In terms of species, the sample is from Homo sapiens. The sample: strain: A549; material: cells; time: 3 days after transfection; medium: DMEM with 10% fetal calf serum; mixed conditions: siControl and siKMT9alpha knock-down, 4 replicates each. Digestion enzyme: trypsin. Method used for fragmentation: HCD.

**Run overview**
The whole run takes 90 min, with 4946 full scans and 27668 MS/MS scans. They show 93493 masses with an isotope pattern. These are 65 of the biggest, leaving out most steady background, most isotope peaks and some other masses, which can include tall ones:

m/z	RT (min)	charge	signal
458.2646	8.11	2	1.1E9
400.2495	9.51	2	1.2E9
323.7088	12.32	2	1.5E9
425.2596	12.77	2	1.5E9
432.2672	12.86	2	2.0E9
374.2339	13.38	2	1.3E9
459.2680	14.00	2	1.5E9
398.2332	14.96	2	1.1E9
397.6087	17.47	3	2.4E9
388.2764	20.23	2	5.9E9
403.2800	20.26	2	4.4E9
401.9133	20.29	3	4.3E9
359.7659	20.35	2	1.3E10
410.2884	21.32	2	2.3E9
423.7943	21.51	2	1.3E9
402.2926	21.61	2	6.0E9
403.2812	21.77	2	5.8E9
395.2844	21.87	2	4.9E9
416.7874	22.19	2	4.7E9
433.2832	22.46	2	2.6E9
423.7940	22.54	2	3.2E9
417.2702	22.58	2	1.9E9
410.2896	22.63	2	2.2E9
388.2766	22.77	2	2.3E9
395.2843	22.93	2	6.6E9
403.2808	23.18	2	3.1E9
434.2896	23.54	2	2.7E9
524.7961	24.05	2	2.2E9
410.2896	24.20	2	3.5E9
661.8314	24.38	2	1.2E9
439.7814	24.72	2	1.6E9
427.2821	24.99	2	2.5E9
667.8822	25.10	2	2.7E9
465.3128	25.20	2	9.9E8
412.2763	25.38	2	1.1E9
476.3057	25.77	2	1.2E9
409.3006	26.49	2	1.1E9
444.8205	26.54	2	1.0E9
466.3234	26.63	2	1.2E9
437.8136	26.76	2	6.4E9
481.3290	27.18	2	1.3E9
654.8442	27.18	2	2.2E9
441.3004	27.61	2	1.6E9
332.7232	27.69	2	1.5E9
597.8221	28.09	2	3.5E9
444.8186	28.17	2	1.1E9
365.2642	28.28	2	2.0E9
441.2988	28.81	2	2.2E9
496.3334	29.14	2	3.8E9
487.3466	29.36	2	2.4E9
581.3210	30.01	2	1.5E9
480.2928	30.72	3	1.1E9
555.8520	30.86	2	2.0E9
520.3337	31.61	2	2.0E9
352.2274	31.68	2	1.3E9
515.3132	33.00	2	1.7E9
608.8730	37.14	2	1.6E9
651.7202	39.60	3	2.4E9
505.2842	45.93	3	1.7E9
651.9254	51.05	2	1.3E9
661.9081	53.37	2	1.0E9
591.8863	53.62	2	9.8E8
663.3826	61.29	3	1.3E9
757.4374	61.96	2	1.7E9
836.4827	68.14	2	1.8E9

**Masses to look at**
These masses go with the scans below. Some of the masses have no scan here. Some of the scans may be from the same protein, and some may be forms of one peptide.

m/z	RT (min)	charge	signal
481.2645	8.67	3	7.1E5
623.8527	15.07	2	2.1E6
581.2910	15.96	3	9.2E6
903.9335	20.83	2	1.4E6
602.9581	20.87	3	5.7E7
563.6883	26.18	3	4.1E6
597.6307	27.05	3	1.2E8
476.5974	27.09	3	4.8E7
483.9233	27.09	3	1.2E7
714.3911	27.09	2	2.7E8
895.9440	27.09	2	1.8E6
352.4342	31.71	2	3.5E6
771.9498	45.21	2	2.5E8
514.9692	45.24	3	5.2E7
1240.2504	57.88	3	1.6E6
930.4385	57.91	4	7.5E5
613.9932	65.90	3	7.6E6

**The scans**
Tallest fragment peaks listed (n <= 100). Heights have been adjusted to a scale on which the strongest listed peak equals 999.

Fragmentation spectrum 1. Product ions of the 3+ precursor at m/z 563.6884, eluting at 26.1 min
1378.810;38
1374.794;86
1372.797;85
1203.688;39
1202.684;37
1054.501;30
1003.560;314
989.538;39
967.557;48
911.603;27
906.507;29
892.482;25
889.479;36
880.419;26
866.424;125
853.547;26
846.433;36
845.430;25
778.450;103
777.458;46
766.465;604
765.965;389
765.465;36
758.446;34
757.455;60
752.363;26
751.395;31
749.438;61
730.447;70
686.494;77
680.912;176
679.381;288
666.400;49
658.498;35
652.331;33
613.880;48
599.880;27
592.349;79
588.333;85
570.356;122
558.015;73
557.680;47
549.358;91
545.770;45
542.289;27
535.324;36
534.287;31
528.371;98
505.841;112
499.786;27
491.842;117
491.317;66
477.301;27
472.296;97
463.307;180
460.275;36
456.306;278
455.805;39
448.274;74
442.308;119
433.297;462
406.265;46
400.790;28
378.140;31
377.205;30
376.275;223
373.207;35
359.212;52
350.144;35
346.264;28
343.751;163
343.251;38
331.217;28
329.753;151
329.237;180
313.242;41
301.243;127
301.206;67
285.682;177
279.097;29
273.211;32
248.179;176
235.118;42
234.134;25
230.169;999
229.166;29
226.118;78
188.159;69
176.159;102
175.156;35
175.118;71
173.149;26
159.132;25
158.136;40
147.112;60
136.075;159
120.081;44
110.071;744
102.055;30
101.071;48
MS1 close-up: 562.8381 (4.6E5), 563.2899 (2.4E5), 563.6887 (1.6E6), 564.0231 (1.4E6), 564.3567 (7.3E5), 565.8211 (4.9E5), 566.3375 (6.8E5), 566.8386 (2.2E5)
Potential peptides:
1) [+229.1629]-VK[+229.1629]PQVSESK[+229.1629]	0.99
From: Acyl-coenzyme A thioesterase 8 (ACOT8, O14734)
What each peak is: 101.071 Q immonium, 102.055 E immonium, 230.169 cleaved tag, 301.243 a1, 329.237 b1, 343.751 b2^2, 376.275 y1, 456.306 b4^2, 463.307 y2, 505.841 b5^2, 549.358 b6^2, 557.680 precursor-18^3, 558.015 precursor-17^3, 592.349 y3, 613.880 b7^2, 658.498 a2, 679.381 y4, 680.912 y8^2, 686.494 b2, 778.450 y5, 889.479 y6-17, 906.507 y6, 911.603 b4, 1003.560 y7

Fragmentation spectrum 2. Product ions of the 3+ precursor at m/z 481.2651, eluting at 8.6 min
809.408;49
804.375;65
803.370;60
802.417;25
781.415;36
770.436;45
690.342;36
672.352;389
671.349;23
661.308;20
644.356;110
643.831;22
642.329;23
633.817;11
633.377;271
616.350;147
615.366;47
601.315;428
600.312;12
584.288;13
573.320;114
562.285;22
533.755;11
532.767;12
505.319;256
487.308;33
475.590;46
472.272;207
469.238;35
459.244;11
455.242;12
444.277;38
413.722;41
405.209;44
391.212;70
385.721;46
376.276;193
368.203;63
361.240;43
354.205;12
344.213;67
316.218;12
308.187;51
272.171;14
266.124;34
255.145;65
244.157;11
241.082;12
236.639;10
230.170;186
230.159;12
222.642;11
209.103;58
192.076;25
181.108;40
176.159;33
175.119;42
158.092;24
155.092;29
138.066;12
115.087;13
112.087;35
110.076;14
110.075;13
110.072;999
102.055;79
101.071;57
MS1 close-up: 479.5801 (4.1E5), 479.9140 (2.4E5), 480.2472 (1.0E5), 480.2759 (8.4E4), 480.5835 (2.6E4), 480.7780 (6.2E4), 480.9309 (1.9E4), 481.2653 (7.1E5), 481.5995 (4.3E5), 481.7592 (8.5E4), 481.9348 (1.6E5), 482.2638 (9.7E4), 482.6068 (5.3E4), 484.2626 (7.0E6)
Potential peptides:
1) [+229.1629]-NQEAHQEK[+229.1629]	0.99
From: AF4/FMR2 family member 1 (AFF1, P51825)
What each peak is: 101.071 Q immonium, 102.055 E immonium, 110.072 H immonium, 181.108 internal AH-28, 209.103 internal AH, 230.170 cleaved tag, 244.157 y2-18^2, 266.124 internal HQ, 308.187 y3-18^2, 316.218 a1, 344.213 b1, 376.276 y1, 385.721 y4^2, 405.209 b5^2, 444.277 a2, 455.242 b2-17, 469.238 b6^2, 472.272 b2, 475.590 precursor-17^3, 487.308 y2-18, 505.319 y2, 533.755 b7^2, 573.320 a3, 584.288 b3-17, 601.315 b3, 615.366 y3-18, 616.350 y3-17, 633.377 y3, 644.356 a4, 672.352 b4, 770.436 y4, 781.415 a5, 809.408 b5

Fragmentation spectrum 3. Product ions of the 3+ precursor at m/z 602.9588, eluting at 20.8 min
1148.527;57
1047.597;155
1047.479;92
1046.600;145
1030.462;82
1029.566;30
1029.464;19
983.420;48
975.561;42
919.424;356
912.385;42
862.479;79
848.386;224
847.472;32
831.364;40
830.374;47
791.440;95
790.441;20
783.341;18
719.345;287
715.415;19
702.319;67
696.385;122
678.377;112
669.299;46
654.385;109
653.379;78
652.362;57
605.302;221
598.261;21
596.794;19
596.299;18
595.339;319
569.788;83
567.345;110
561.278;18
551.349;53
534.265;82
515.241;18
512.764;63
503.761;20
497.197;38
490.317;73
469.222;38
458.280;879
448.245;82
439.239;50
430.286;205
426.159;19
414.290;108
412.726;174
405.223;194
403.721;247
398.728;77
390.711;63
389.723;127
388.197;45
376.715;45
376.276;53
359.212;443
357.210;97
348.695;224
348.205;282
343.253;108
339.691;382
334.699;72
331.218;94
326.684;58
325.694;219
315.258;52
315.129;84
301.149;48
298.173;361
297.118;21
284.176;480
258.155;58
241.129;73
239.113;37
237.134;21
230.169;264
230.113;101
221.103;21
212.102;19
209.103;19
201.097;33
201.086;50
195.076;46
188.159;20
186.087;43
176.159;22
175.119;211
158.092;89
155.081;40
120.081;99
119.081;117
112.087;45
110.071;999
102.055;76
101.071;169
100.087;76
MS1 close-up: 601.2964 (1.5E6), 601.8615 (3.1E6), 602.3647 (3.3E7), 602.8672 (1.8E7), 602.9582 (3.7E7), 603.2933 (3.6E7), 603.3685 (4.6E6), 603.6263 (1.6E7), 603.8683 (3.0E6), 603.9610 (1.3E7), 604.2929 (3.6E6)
Potential peptides:
1) [+229.1629]-EVHTQAENAEFM[+15.9949]R	0.99
From: Heme oxygenase 1 (HMOX1, P09601)
What each peak is: 101.071 Q immonium, 102.055 E immonium, 110.071 H immonium, 112.087 R-17 immonium, 120.081 F immonium, 158.092 y1-17, 175.119 y1, 186.087 internal NA, 201.086 internal AE, 212.102 internal TQ-18, 221.103 internal HT-18, 230.113 internal TQ, 230.169 cleaved tag, 237.134 internal VH, 239.113 internal HT, 258.155 y2-64, 297.118 internal AEN-18, 298.173 b3^2, 301.149 internal TQA, 315.129 internal AEN, 331.218 a1, 339.691 b4-18^2, 348.695 b4^2, 359.212 b1, 403.721 b5-18^2, 405.223 y3-64, 412.726 b5^2, 430.286 a2, 439.239 b6-18^2, 448.245 b6^2, 458.280 b2, 469.222 y3, 503.761 b7-18^2, 512.764 b7^2, 534.265 y4-64, 561.278 b8-17^2, 567.345 a3, 569.788 b8^2, 595.339 b3, 596.299 b9-18^2, 596.794 b9-17^2, 598.261 y4, 605.302 b9^2, 669.299 y5, 678.377 b4-18, 696.385 b4, 719.345 y6-64, 783.341 y6, 848.386 y7-64, 912.385 y7, 919.424 y8-64, 983.420 y8, 1047.479 y9-64, 1148.527 y10-64

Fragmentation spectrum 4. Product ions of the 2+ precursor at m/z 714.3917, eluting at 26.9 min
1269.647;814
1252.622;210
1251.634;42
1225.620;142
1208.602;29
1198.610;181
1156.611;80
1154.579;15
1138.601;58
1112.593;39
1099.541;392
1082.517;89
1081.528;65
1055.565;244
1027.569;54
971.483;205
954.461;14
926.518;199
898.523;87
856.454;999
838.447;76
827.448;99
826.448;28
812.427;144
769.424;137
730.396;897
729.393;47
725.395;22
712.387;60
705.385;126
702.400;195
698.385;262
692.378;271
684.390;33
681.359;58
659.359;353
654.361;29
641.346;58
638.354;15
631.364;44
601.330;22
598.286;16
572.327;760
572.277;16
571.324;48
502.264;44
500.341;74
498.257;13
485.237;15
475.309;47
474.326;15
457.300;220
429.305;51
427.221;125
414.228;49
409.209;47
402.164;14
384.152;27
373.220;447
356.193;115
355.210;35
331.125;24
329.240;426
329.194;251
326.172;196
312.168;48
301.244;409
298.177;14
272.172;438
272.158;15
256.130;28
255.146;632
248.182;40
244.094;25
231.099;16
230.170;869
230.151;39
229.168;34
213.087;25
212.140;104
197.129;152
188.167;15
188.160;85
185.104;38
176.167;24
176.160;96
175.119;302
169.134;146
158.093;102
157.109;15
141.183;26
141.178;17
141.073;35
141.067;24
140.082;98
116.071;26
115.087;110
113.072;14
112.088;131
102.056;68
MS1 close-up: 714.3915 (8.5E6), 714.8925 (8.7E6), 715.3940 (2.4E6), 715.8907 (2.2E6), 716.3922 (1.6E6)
Potential peptides:
1) [+229.1629]-VQDSAPVETPR	0.99
From: Heme oxygenase 1 (HMOX1, P09601)
What each peak is: 102.056 E immonium, 112.088 R-17 immonium, 157.109 y1-18, 158.093 y1-17, 169.134 internal PV-28, 175.119 y1, 197.129 internal PV, 213.087 internal ET-18, 230.170 cleaved tag, 231.099 internal ET, 244.094 internal QD, 255.146 y2-17, 256.130 internal SAP, 272.172 y2, 301.244 a1, 326.172 internal PVE, 329.240 b1, 331.125 internal QDS, 355.210 y3-18, 356.193 y3-17, 373.220 y3, 402.164 internal QDSA, 427.221 internal PVET, 429.305 a2, 457.300 b2, 485.237 y4-17, 502.264 y4, 572.327 b3, 601.330 y5, 631.364 a4, 641.346 b4-18, 659.359 b4, 681.359 y6-17, 698.385 y6, 702.400 a5, 705.385 precursor-18^2, 712.387 b5-18, 730.396 b5, 769.424 y7, 827.448 b6, 838.447 y8-18, 856.454 y8, 898.523 a7, 926.518 b7, 954.461 y9-17, 971.483 y9, 1027.569 a8, 1055.565 b8, 1081.528 y10-18, 1082.517 y10-17, 1099.541 y10, 1138.601 b9-18, 1156.611 b9

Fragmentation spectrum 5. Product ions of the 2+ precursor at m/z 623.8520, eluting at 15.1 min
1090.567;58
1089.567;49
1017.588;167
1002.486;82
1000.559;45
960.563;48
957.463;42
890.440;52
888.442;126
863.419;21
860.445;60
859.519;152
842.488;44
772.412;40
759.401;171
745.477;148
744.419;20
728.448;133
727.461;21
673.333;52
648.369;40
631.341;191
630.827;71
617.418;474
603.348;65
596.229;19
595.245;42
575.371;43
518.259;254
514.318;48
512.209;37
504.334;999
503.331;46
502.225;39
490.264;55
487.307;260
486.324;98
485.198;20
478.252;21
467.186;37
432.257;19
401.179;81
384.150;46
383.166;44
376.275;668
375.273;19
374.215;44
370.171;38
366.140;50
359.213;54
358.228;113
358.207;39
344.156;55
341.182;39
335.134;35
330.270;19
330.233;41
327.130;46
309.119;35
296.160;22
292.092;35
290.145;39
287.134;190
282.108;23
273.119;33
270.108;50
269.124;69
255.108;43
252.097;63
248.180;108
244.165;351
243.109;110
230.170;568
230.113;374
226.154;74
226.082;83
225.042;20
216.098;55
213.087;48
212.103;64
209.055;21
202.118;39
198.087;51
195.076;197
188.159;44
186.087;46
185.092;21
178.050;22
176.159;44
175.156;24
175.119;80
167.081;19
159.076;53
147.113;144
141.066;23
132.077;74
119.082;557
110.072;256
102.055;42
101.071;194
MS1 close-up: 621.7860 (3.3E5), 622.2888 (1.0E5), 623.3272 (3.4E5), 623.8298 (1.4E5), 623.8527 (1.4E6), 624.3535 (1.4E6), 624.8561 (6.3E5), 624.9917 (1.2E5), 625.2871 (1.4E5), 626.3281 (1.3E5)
Potential peptides:
1) TQGTNQIQK[+229.1629]	0.99
From: SURP and G-patch domain-containing protein 2 (SUGP2, Q8IX01)
What each peak is: 101.071 Q immonium, 202.118 a2, 212.103 b2-18, 213.087 b2-17, 230.113 b2, 230.170 cleaved tag, 255.108 internal GTN-18, 269.124 b3-18, 270.108 b3-17, 273.119 internal GTN, 287.134 b3, 344.156 internal TNQ, 370.171 b4-18, 376.275 y1, 401.179 internal QGTN, 485.198 b5-17, 486.324 y2-18, 487.307 y2-17, 502.225 b5, 504.334 y2, 617.418 y3, 727.461 y4-18, 728.448 y4-17, 745.477 y4, 842.488 y5-17, 859.519 y5, 960.563 y6, 1000.559 y7-17, 1017.588 y7

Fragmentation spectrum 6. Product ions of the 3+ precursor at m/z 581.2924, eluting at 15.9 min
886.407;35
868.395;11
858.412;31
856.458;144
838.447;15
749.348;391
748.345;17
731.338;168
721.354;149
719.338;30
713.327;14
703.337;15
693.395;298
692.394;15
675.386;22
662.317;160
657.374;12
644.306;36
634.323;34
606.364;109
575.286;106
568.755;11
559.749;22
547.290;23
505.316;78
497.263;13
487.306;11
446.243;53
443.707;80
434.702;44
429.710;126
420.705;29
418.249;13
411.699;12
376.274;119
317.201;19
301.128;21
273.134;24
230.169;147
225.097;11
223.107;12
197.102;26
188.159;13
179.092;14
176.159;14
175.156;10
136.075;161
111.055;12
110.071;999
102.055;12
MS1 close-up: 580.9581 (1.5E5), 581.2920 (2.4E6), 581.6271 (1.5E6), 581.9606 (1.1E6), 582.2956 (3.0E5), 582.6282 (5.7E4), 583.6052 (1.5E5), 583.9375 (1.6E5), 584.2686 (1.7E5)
Potential peptides:
1) [+229.1629]-SEESSHYSTEK[+229.1629]	0.99
From: Double-stranded RNA-specific adenosine deaminase (ADAR, P55265)
What each peak is: 102.055 E immonium, 110.071 H immonium, 136.075 Y immonium, 197.102 internal SH-28, 225.097 internal SH, 230.169 cleaved tag, 273.134 internal HY-28, 301.128 internal HY, 317.201 b1, 376.274 y1, 418.249 a2, 434.702 b6-18^2, 443.707 b6^2, 446.243 b2, 487.306 y2-18, 497.263 y6^2, 505.316 y2, 547.290 a3, 559.749 b8-18^2, 568.755 b8^2, 575.286 b3, 606.364 y3, 634.323 a4, 644.306 b4-18, 662.317 b4, 675.386 y4-18, 693.395 y4, 721.354 a5, 731.338 b5-18, 749.348 b5, 838.447 y5-18, 856.458 y5, 858.412 a6, 868.395 b6-18, 886.407 b6

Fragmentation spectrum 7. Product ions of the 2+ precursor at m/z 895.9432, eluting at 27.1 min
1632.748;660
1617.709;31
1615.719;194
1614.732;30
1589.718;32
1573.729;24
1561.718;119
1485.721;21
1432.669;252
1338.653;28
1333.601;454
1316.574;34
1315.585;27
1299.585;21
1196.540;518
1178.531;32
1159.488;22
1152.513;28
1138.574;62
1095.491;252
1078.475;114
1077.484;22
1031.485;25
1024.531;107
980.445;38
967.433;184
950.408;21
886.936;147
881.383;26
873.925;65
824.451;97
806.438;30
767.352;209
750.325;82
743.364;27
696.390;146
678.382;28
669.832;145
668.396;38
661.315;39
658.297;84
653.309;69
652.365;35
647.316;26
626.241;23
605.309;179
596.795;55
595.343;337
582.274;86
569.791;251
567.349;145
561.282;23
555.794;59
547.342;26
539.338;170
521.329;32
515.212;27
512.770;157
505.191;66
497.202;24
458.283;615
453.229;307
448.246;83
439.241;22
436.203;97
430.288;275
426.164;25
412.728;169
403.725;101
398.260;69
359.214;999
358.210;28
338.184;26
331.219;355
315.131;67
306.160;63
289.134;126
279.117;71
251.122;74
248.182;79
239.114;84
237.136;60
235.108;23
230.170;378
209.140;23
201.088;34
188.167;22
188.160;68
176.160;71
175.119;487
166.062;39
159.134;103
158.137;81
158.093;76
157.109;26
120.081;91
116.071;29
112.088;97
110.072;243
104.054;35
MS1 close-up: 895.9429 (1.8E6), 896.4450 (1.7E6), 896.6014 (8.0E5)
Relative to scan 3, this peptide measures about 15.98 Da lighter. The peaks in common include scan 3's b2, b3, b4, b6^2, b7^2, b8^2, b9^2 and y1. Shifted by that mass: scan 3's y3 to 453.229, y4 to 582.274, y5 to 653.309, y6 to 767.352, y8 to 967.433.
Potential peptides:
1) [+229.1629]-EVHTQAENAEFMR	0.99
From: Heme oxygenase 1 (HMOX1, P09601)
What each peak is: 104.054 M immonium, 110.072 H immonium, 112.088 R-17 immonium, 120.081 F immonium, 157.109 y1-18, 158.093 y1-17, 175.119 y1, 201.088 internal AE, 209.140 internal VH-28, 230.170 cleaved tag, 237.136 internal VH, 239.114 internal HT, 251.122 internal FM-28, 279.117 internal FM, 289.134 y2-17, 306.160 y2, 315.131 internal AEN, 331.219 a1, 338.184 internal VHT, 359.214 b1, 430.288 a2, 436.203 y3-17, 439.241 b6-18^2, 448.246 b6^2, 453.229 y3, 458.283 b2, 512.770 b7^2, 561.282 b8-17^2, 567.349 a3, 569.791 b8^2, 582.274 y4, 595.343 b3, 596.795 b9-17^2, 605.309 b9^2, 653.309 y5, 658.297 y11-18^2, 661.315 b10-17^2, 668.396 a4, 669.832 b10^2, 678.382 b4-18, 696.390 b4, 743.364 b11^2, 750.325 y6-17, 767.352 y6, 806.438 b5-18, 824.451 b5, 886.936 precursor-18^2, 950.408 y8-17, 967.433 y8, 1024.531 b7, 1077.484 y9-18, 1078.475 y9-17, 1095.491 y9, 1138.574 b8, 1178.531 y10-18, 1196.540 y10, 1315.585 y11-18, 1316.574 y11-17, 1333.601 y11, 1338.653 b10, 1432.669 y12, 1485.721 b11

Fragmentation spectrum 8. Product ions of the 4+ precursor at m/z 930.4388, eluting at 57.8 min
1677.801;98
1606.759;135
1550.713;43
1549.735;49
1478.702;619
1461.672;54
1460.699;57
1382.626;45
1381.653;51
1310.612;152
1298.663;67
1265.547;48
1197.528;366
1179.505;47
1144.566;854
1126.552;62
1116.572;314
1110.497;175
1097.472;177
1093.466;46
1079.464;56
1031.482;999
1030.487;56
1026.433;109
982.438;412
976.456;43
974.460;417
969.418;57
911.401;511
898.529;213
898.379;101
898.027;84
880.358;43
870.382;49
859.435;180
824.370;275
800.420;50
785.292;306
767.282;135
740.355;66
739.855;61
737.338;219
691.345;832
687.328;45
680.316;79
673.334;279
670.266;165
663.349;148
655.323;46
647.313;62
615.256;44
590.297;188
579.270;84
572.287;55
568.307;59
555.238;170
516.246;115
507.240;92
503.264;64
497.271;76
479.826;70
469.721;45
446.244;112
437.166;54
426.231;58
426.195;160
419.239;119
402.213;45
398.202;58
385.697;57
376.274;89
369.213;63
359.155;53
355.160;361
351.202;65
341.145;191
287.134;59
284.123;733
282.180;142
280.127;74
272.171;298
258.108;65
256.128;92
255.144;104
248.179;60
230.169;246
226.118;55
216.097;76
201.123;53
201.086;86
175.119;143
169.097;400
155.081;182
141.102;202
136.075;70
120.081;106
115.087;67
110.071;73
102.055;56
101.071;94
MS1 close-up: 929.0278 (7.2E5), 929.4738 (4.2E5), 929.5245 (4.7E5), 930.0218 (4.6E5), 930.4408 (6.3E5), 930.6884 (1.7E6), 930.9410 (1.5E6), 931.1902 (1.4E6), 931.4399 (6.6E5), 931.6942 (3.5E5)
Potential peptides:
1) [+229.1629]-SEGSTPADGLPGEAAEDDLAGAPALSQASSGTC[+57.0215]FPR	0.99
From: SURP and G-patch domain-containing protein 2 (SUGP2, Q8IX01)
What each peak is: 101.071 Q immonium, 102.055 E immonium, 120.081 F immonium, 141.102 internal PA-28, 155.081 internal PG, 169.097 internal PA, 175.119 y1, 201.086 internal EA, 201.123 internal LS, 216.097 internal SQ, 226.118 internal GAP, 230.169 cleaved tag, 255.144 y2-17, 258.108 internal GEA, 272.171 y2, 282.180 internal PAL, 284.123 internal PAD, 287.134 internal SQA, 341.145 internal PADG, 355.160 internal PGEA, 369.213 internal PALS, 402.213 y3-17, 419.239 y3, 426.195 internal PGEAA, 446.244 b2, 497.271 internal PALSQ, 503.264 b3, 555.238 internal PGEAAE, 568.307 internal PALSQA, 572.287 b4-18, 579.270 y4, 590.297 b4, 663.349 a5, 673.334 b5-18, 680.316 y5, 691.345 b5, 737.338 y6, 739.855 y14^2, 740.355 y14^2+i, 824.370 y7, 859.435 b7, 911.401 y8, 974.460 b8, 982.438 y9, 1031.482 b9, 1093.466 y10-17, 1110.497 y10, 1116.572 a10, 1126.552 b10-18, 1144.566 b10, 1197.528 y11, 1310.612 y12, 1381.653 y13, 1460.699 y14-18, 1461.672 y14-17, 1478.702 y14, 1549.735 y15, 1606.759 y16, 1677.801 y17

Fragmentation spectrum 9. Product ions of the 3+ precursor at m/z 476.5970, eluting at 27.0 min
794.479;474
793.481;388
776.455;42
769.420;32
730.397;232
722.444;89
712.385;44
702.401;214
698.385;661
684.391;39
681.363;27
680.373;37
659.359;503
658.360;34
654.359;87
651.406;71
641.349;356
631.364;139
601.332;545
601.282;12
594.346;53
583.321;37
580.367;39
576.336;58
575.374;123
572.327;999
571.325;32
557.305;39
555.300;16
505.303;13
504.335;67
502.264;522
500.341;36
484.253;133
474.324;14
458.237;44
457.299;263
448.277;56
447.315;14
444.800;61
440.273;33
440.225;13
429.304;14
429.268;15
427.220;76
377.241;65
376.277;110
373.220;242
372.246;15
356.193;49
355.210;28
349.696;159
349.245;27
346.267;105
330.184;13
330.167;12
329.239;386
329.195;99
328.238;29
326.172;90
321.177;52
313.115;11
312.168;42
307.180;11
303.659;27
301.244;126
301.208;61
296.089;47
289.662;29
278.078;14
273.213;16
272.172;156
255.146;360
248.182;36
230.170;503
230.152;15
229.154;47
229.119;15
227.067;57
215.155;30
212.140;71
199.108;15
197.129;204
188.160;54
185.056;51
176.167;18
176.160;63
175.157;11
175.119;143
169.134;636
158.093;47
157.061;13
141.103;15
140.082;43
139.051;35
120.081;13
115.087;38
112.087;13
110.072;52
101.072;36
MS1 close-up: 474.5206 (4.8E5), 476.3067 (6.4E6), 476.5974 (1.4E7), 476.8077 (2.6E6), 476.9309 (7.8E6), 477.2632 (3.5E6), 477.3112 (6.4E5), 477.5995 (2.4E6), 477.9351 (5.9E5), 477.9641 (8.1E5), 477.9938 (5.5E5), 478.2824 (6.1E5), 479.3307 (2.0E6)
The same neutral mass as scan 4, in a different charge state and at about the same time. Shared peaks include scan 4's b5, y1, y2, y3, y4, y5, y6 and y7.
Potential peptides:
1) [+229.1629]-VQDSAPVETPR	0.99
From: Heme oxygenase 1 (HMOX1, P09601)
What each peak is: 101.072 Q immonium, 112.087 R-17 immonium, 158.093 y1-17, 169.134 internal PV-28, 175.119 y1, 197.129 internal PV, 199.108 internal TP, 229.119 internal VE, 230.170 cleaved tag, 255.146 y2-17, 272.172 y2, 301.244 a1, 326.172 internal PVE, 329.239 b1, 330.167 internal VET, 349.696 y6^2, 355.210 y3-18, 356.193 y3-17, 373.220 y3, 427.220 internal PVET, 429.304 a2, 440.273 b2-17, 457.299 b2, 484.253 y4-18, 502.264 y4, 555.300 b3-17, 572.327 b3, 583.321 y5-18, 601.332 y5, 631.364 a4, 641.349 b4-18, 659.359 b4, 680.373 y6-18, 681.363 y6-17, 698.385 y6, 702.401 a5, 712.385 b5-18, 730.397 b5, 769.420 y7

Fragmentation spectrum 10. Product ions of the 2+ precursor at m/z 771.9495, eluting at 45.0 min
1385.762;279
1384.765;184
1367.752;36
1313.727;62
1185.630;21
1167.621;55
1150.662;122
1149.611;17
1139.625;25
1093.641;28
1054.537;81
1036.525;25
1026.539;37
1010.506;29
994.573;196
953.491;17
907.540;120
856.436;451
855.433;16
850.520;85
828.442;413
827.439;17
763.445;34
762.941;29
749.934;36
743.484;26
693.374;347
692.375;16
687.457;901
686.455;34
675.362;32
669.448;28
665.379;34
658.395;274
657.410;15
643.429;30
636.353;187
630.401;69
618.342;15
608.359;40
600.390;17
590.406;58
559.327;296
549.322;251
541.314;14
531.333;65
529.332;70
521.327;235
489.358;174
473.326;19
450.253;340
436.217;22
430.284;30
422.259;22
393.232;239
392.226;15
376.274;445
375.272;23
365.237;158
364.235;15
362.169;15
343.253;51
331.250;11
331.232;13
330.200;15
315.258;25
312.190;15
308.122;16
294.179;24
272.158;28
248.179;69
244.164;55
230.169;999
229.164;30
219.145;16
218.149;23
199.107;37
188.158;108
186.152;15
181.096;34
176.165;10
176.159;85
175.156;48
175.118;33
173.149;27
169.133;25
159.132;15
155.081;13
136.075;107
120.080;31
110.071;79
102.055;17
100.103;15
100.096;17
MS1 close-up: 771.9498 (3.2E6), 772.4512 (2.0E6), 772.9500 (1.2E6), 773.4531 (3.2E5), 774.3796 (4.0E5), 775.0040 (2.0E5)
Potential peptides:
1) [+229.1629]-YGVSGYPTLK[+229.1629]	0.99
From: Protein disulfide-isomerase A3 (PDIA3, P30101)
What each peak is: 136.075 Y immonium, 181.096 internal PT-18, 199.107 internal PT, 230.169 cleaved tag, 294.179 internal PTL-18, 308.122 internal SGY, 312.190 internal PTL, 362.169 internal YPT, 365.237 a1, 376.274 y1, 393.232 b1, 422.259 a2, 450.253 b2, 489.358 y2, 521.327 a3, 549.322 b3, 590.406 y3, 608.359 a4, 618.342 b4-18, 636.353 b4, 665.379 a5, 669.448 y4-18, 675.362 b5-18, 687.457 y4, 693.374 b5, 762.941 precursor-18^2, 763.445 precursor-18^2+i, 828.442 a6, 850.520 y5, 856.436 b6, 907.540 y6, 953.491 b7, 994.573 y7, 1026.539 a8, 1036.525 b8-18, 1054.537 b8, 1093.641 y8, 1139.625 a9, 1149.611 b9-18, 1150.662 y9, 1167.621 b9

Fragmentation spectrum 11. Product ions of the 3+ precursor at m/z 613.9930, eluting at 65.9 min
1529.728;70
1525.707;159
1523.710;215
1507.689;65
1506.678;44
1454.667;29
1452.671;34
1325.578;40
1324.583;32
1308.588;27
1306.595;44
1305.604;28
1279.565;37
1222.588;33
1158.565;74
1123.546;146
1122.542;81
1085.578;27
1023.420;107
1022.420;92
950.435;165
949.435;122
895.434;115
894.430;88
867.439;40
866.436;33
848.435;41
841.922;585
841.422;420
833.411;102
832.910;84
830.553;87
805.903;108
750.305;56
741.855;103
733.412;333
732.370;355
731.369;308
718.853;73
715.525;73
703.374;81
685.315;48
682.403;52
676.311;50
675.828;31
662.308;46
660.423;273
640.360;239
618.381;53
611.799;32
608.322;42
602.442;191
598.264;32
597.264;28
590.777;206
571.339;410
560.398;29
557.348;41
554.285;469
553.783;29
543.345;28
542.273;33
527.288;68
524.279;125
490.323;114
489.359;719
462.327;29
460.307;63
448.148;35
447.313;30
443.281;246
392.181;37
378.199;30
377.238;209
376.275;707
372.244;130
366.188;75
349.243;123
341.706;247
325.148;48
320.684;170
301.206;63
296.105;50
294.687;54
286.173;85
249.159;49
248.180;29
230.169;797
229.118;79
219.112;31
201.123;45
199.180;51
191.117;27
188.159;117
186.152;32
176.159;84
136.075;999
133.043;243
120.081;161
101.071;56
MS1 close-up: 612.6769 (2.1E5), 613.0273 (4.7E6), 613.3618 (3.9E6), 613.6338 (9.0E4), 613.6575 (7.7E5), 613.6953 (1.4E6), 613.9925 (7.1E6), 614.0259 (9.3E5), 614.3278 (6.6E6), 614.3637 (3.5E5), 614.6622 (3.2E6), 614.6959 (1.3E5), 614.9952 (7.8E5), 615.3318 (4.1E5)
Potential peptides: not identified

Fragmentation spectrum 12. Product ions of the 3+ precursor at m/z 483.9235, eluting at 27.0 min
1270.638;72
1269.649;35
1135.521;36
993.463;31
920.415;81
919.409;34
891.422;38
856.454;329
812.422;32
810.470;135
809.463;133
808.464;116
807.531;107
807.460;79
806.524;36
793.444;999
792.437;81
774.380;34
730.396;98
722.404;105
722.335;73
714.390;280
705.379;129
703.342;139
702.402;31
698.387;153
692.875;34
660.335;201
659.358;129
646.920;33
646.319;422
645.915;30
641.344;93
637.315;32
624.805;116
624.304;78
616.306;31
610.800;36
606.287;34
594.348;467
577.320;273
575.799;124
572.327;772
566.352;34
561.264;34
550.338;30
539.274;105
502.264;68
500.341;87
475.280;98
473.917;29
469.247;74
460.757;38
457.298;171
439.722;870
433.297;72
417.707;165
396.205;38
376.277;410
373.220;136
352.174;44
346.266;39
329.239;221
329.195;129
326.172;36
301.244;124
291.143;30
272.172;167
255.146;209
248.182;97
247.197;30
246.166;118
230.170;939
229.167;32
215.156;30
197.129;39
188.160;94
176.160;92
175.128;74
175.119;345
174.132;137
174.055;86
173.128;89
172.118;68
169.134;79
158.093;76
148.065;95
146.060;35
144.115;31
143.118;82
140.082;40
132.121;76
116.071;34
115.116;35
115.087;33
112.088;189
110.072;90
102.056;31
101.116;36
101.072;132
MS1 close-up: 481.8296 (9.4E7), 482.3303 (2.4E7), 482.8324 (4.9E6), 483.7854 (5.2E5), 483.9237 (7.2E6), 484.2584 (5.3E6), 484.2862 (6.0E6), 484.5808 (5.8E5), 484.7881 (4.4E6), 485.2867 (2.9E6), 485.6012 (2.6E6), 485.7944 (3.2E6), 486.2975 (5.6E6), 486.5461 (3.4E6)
Compared with scan 9, the neutral mass is about 21.98 Da heavier. Recurring here: scan 9's b1, b2, b3, b4, b5, y1, y2 and y3.
Potential peptides:
1) [+229.1629]-VQDSAPVETPR + a sodium ion in place of a proton (+21.982 Da) (site open)	0.90
From: Heme oxygenase 1 (HMOX1, P09601)
What each peak is: 101.072 Q immonium, 112.088 R-17 immonium, 158.093 y1-17, 175.119 y1, 230.170 cleaved tag, 255.146 y2-17, 272.172 y2, 301.244 a1, 329.239 b1, 352.174 y6-17^2, 373.220 y3, 396.205 y7^2, 439.722 y8^2, 457.298 b2, 561.264 y10^2, 572.327 b3, 606.287 y5-17, 641.344 b4-18, 659.358 b4, 702.402 a5, 703.342 y6-17, 730.396 b5, 774.380 y7-17, 993.463 y9

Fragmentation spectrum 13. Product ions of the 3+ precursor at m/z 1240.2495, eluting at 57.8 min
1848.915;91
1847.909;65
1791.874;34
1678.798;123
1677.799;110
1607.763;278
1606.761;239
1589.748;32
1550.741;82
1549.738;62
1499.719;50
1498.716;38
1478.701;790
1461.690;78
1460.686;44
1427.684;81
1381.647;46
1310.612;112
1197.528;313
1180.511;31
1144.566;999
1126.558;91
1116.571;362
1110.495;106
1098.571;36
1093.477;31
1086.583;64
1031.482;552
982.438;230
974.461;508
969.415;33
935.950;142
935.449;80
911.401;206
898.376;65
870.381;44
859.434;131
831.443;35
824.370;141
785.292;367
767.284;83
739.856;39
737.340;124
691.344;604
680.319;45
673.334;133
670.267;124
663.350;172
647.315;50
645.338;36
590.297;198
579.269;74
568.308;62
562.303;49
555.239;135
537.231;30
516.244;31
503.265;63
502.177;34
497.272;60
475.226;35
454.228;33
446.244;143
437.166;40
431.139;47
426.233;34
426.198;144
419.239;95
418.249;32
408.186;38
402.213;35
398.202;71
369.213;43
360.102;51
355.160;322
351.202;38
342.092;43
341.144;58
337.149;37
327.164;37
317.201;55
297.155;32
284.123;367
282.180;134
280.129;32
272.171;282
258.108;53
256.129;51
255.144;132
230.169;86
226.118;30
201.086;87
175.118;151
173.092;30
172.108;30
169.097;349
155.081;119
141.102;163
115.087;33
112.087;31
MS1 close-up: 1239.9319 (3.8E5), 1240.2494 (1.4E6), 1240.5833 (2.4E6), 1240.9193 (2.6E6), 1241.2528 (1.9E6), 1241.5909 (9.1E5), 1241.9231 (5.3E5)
Same neutral mass as scan 8, in a different charge state and at about the same time. The peaks in common include scan 8's y11, y12, y13, y14, y14^2, y15, y16 and y17.
Potential peptides:
1) [+229.1629]-SEGSTPADGLPGEAAEDDLAGAPALSQASSGTC[+57.0215]FPR	0.99
From: SURP and G-patch domain-containing protein 2 (SUGP2, Q8IX01)
What each peak is: 112.087 R-17 immonium, 141.102 internal PA-28, 155.081 internal PG, 169.097 internal PA, 173.092 internal EA-28, 175.118 y1, 201.086 internal EA, 226.118 internal GAP, 230.169 cleaved tag, 255.144 y2-17, 258.108 internal GEA, 272.171 y2, 282.180 internal PAL, 284.123 internal PAD, 297.155 internal AGAP, 317.201 b1, 341.144 internal PADG, 342.092 internal EDD-18, 355.160 internal PGEA, 360.102 internal EDD, 369.213 internal PALS, 402.213 y3-17, 418.249 a2, 419.239 y3, 426.198 internal PGEAA, 431.139 internal AEDD, 446.244 b2, 454.228 internal PADGL, 497.272 internal PALSQ, 503.265 b3, 555.239 internal PGEAAE, 562.303 a4, 568.308 internal PALSQA, 579.269 y4, 590.297 b4, 663.350 a5, 673.334 b5-18, 680.319 y5, 691.344 b5, 737.340 y6, 739.856 y14^2, 824.370 y7, 831.443 a7, 859.434 b7, 911.401 y8, 974.461 b8, 982.438 y9, 1031.482 b9, 1093.477 y10-17, 1110.495 y10, 1116.571 a10, 1126.558 b10-18, 1144.566 b10, 1180.511 y11-17, 1197.528 y11, 1310.612 y12, 1381.647 y13, 1427.684 b13, 1460.686 y14-18, 1478.701 y14, 1498.716 b14, 1499.719 b14+i, 1549.738 y15, 1550.741 y15+i, 1606.761 y16, 1607.763 y16+i, 1677.799 y17, 1678.798 y17+i

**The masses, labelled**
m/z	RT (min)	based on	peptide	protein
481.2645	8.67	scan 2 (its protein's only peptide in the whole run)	[+229.1629]-NQEAHQEK[+229.1629]	AFF1 (rests on one peptide)
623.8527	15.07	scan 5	TQGTNQIQK[+229.1629]	SUGP2
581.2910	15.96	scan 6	[+229.1629]-SEESSHYSTEK[+229.1629]	ADAR
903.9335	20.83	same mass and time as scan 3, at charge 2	[+229.1629]-EVHTQAENAEFM[+15.9949]R	HMOX1
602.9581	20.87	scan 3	[+229.1629]-EVHTQAENAEFM[+15.9949]R	HMOX1
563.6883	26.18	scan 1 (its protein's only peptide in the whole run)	[+229.1629]-VK[+229.1629]PQVSESK[+229.1629]	ACOT8 (rests on one peptide)
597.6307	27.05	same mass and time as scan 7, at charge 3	[+229.1629]-EVHTQAENAEFMR	HMOX1
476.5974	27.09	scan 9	[+229.1629]-VQDSAPVETPR	HMOX1
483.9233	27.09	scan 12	[+229.1629]-VQDSAPVETPR + a sodium ion in place of a proton (+21.982 Da) (site open)	HMOX1
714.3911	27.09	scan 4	[+229.1629]-VQDSAPVETPR	HMOX1
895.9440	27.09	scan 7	[+229.1629]-EVHTQAENAEFMR	HMOX1
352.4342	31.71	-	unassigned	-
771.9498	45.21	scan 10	[+229.1629]-YGVSGYPTLK[+229.1629]	PDIA3
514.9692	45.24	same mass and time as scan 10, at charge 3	[+229.1629]-YGVSGYPTLK[+229.1629]	PDIA3
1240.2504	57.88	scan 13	[+229.1629]-SEGSTPADGLPGEAAEDDLAGAPALSQASSGTC[+57.0215]FPR	SUGP2
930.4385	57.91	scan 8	[+229.1629]-SEGSTPADGLPGEAAEDDLAGAPALSQASSGTC[+57.0215]FPR	SUGP2
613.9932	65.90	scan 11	unassigned	-

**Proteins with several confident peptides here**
- Scans 3, 4, 7, 9 and 12: 2 peptides of Heme oxygenase 1 (HMOX1, P09601). These scans cover residues 23-35 and 244-254 of its 288 residues.
- Scans 5, 8 and 13: 2 peptides of SURP and G-patch domain-containing protein 2 (SUGP2, Q8IX01). These scans cover residues 265-273 and 915-950 of its 1082 residues.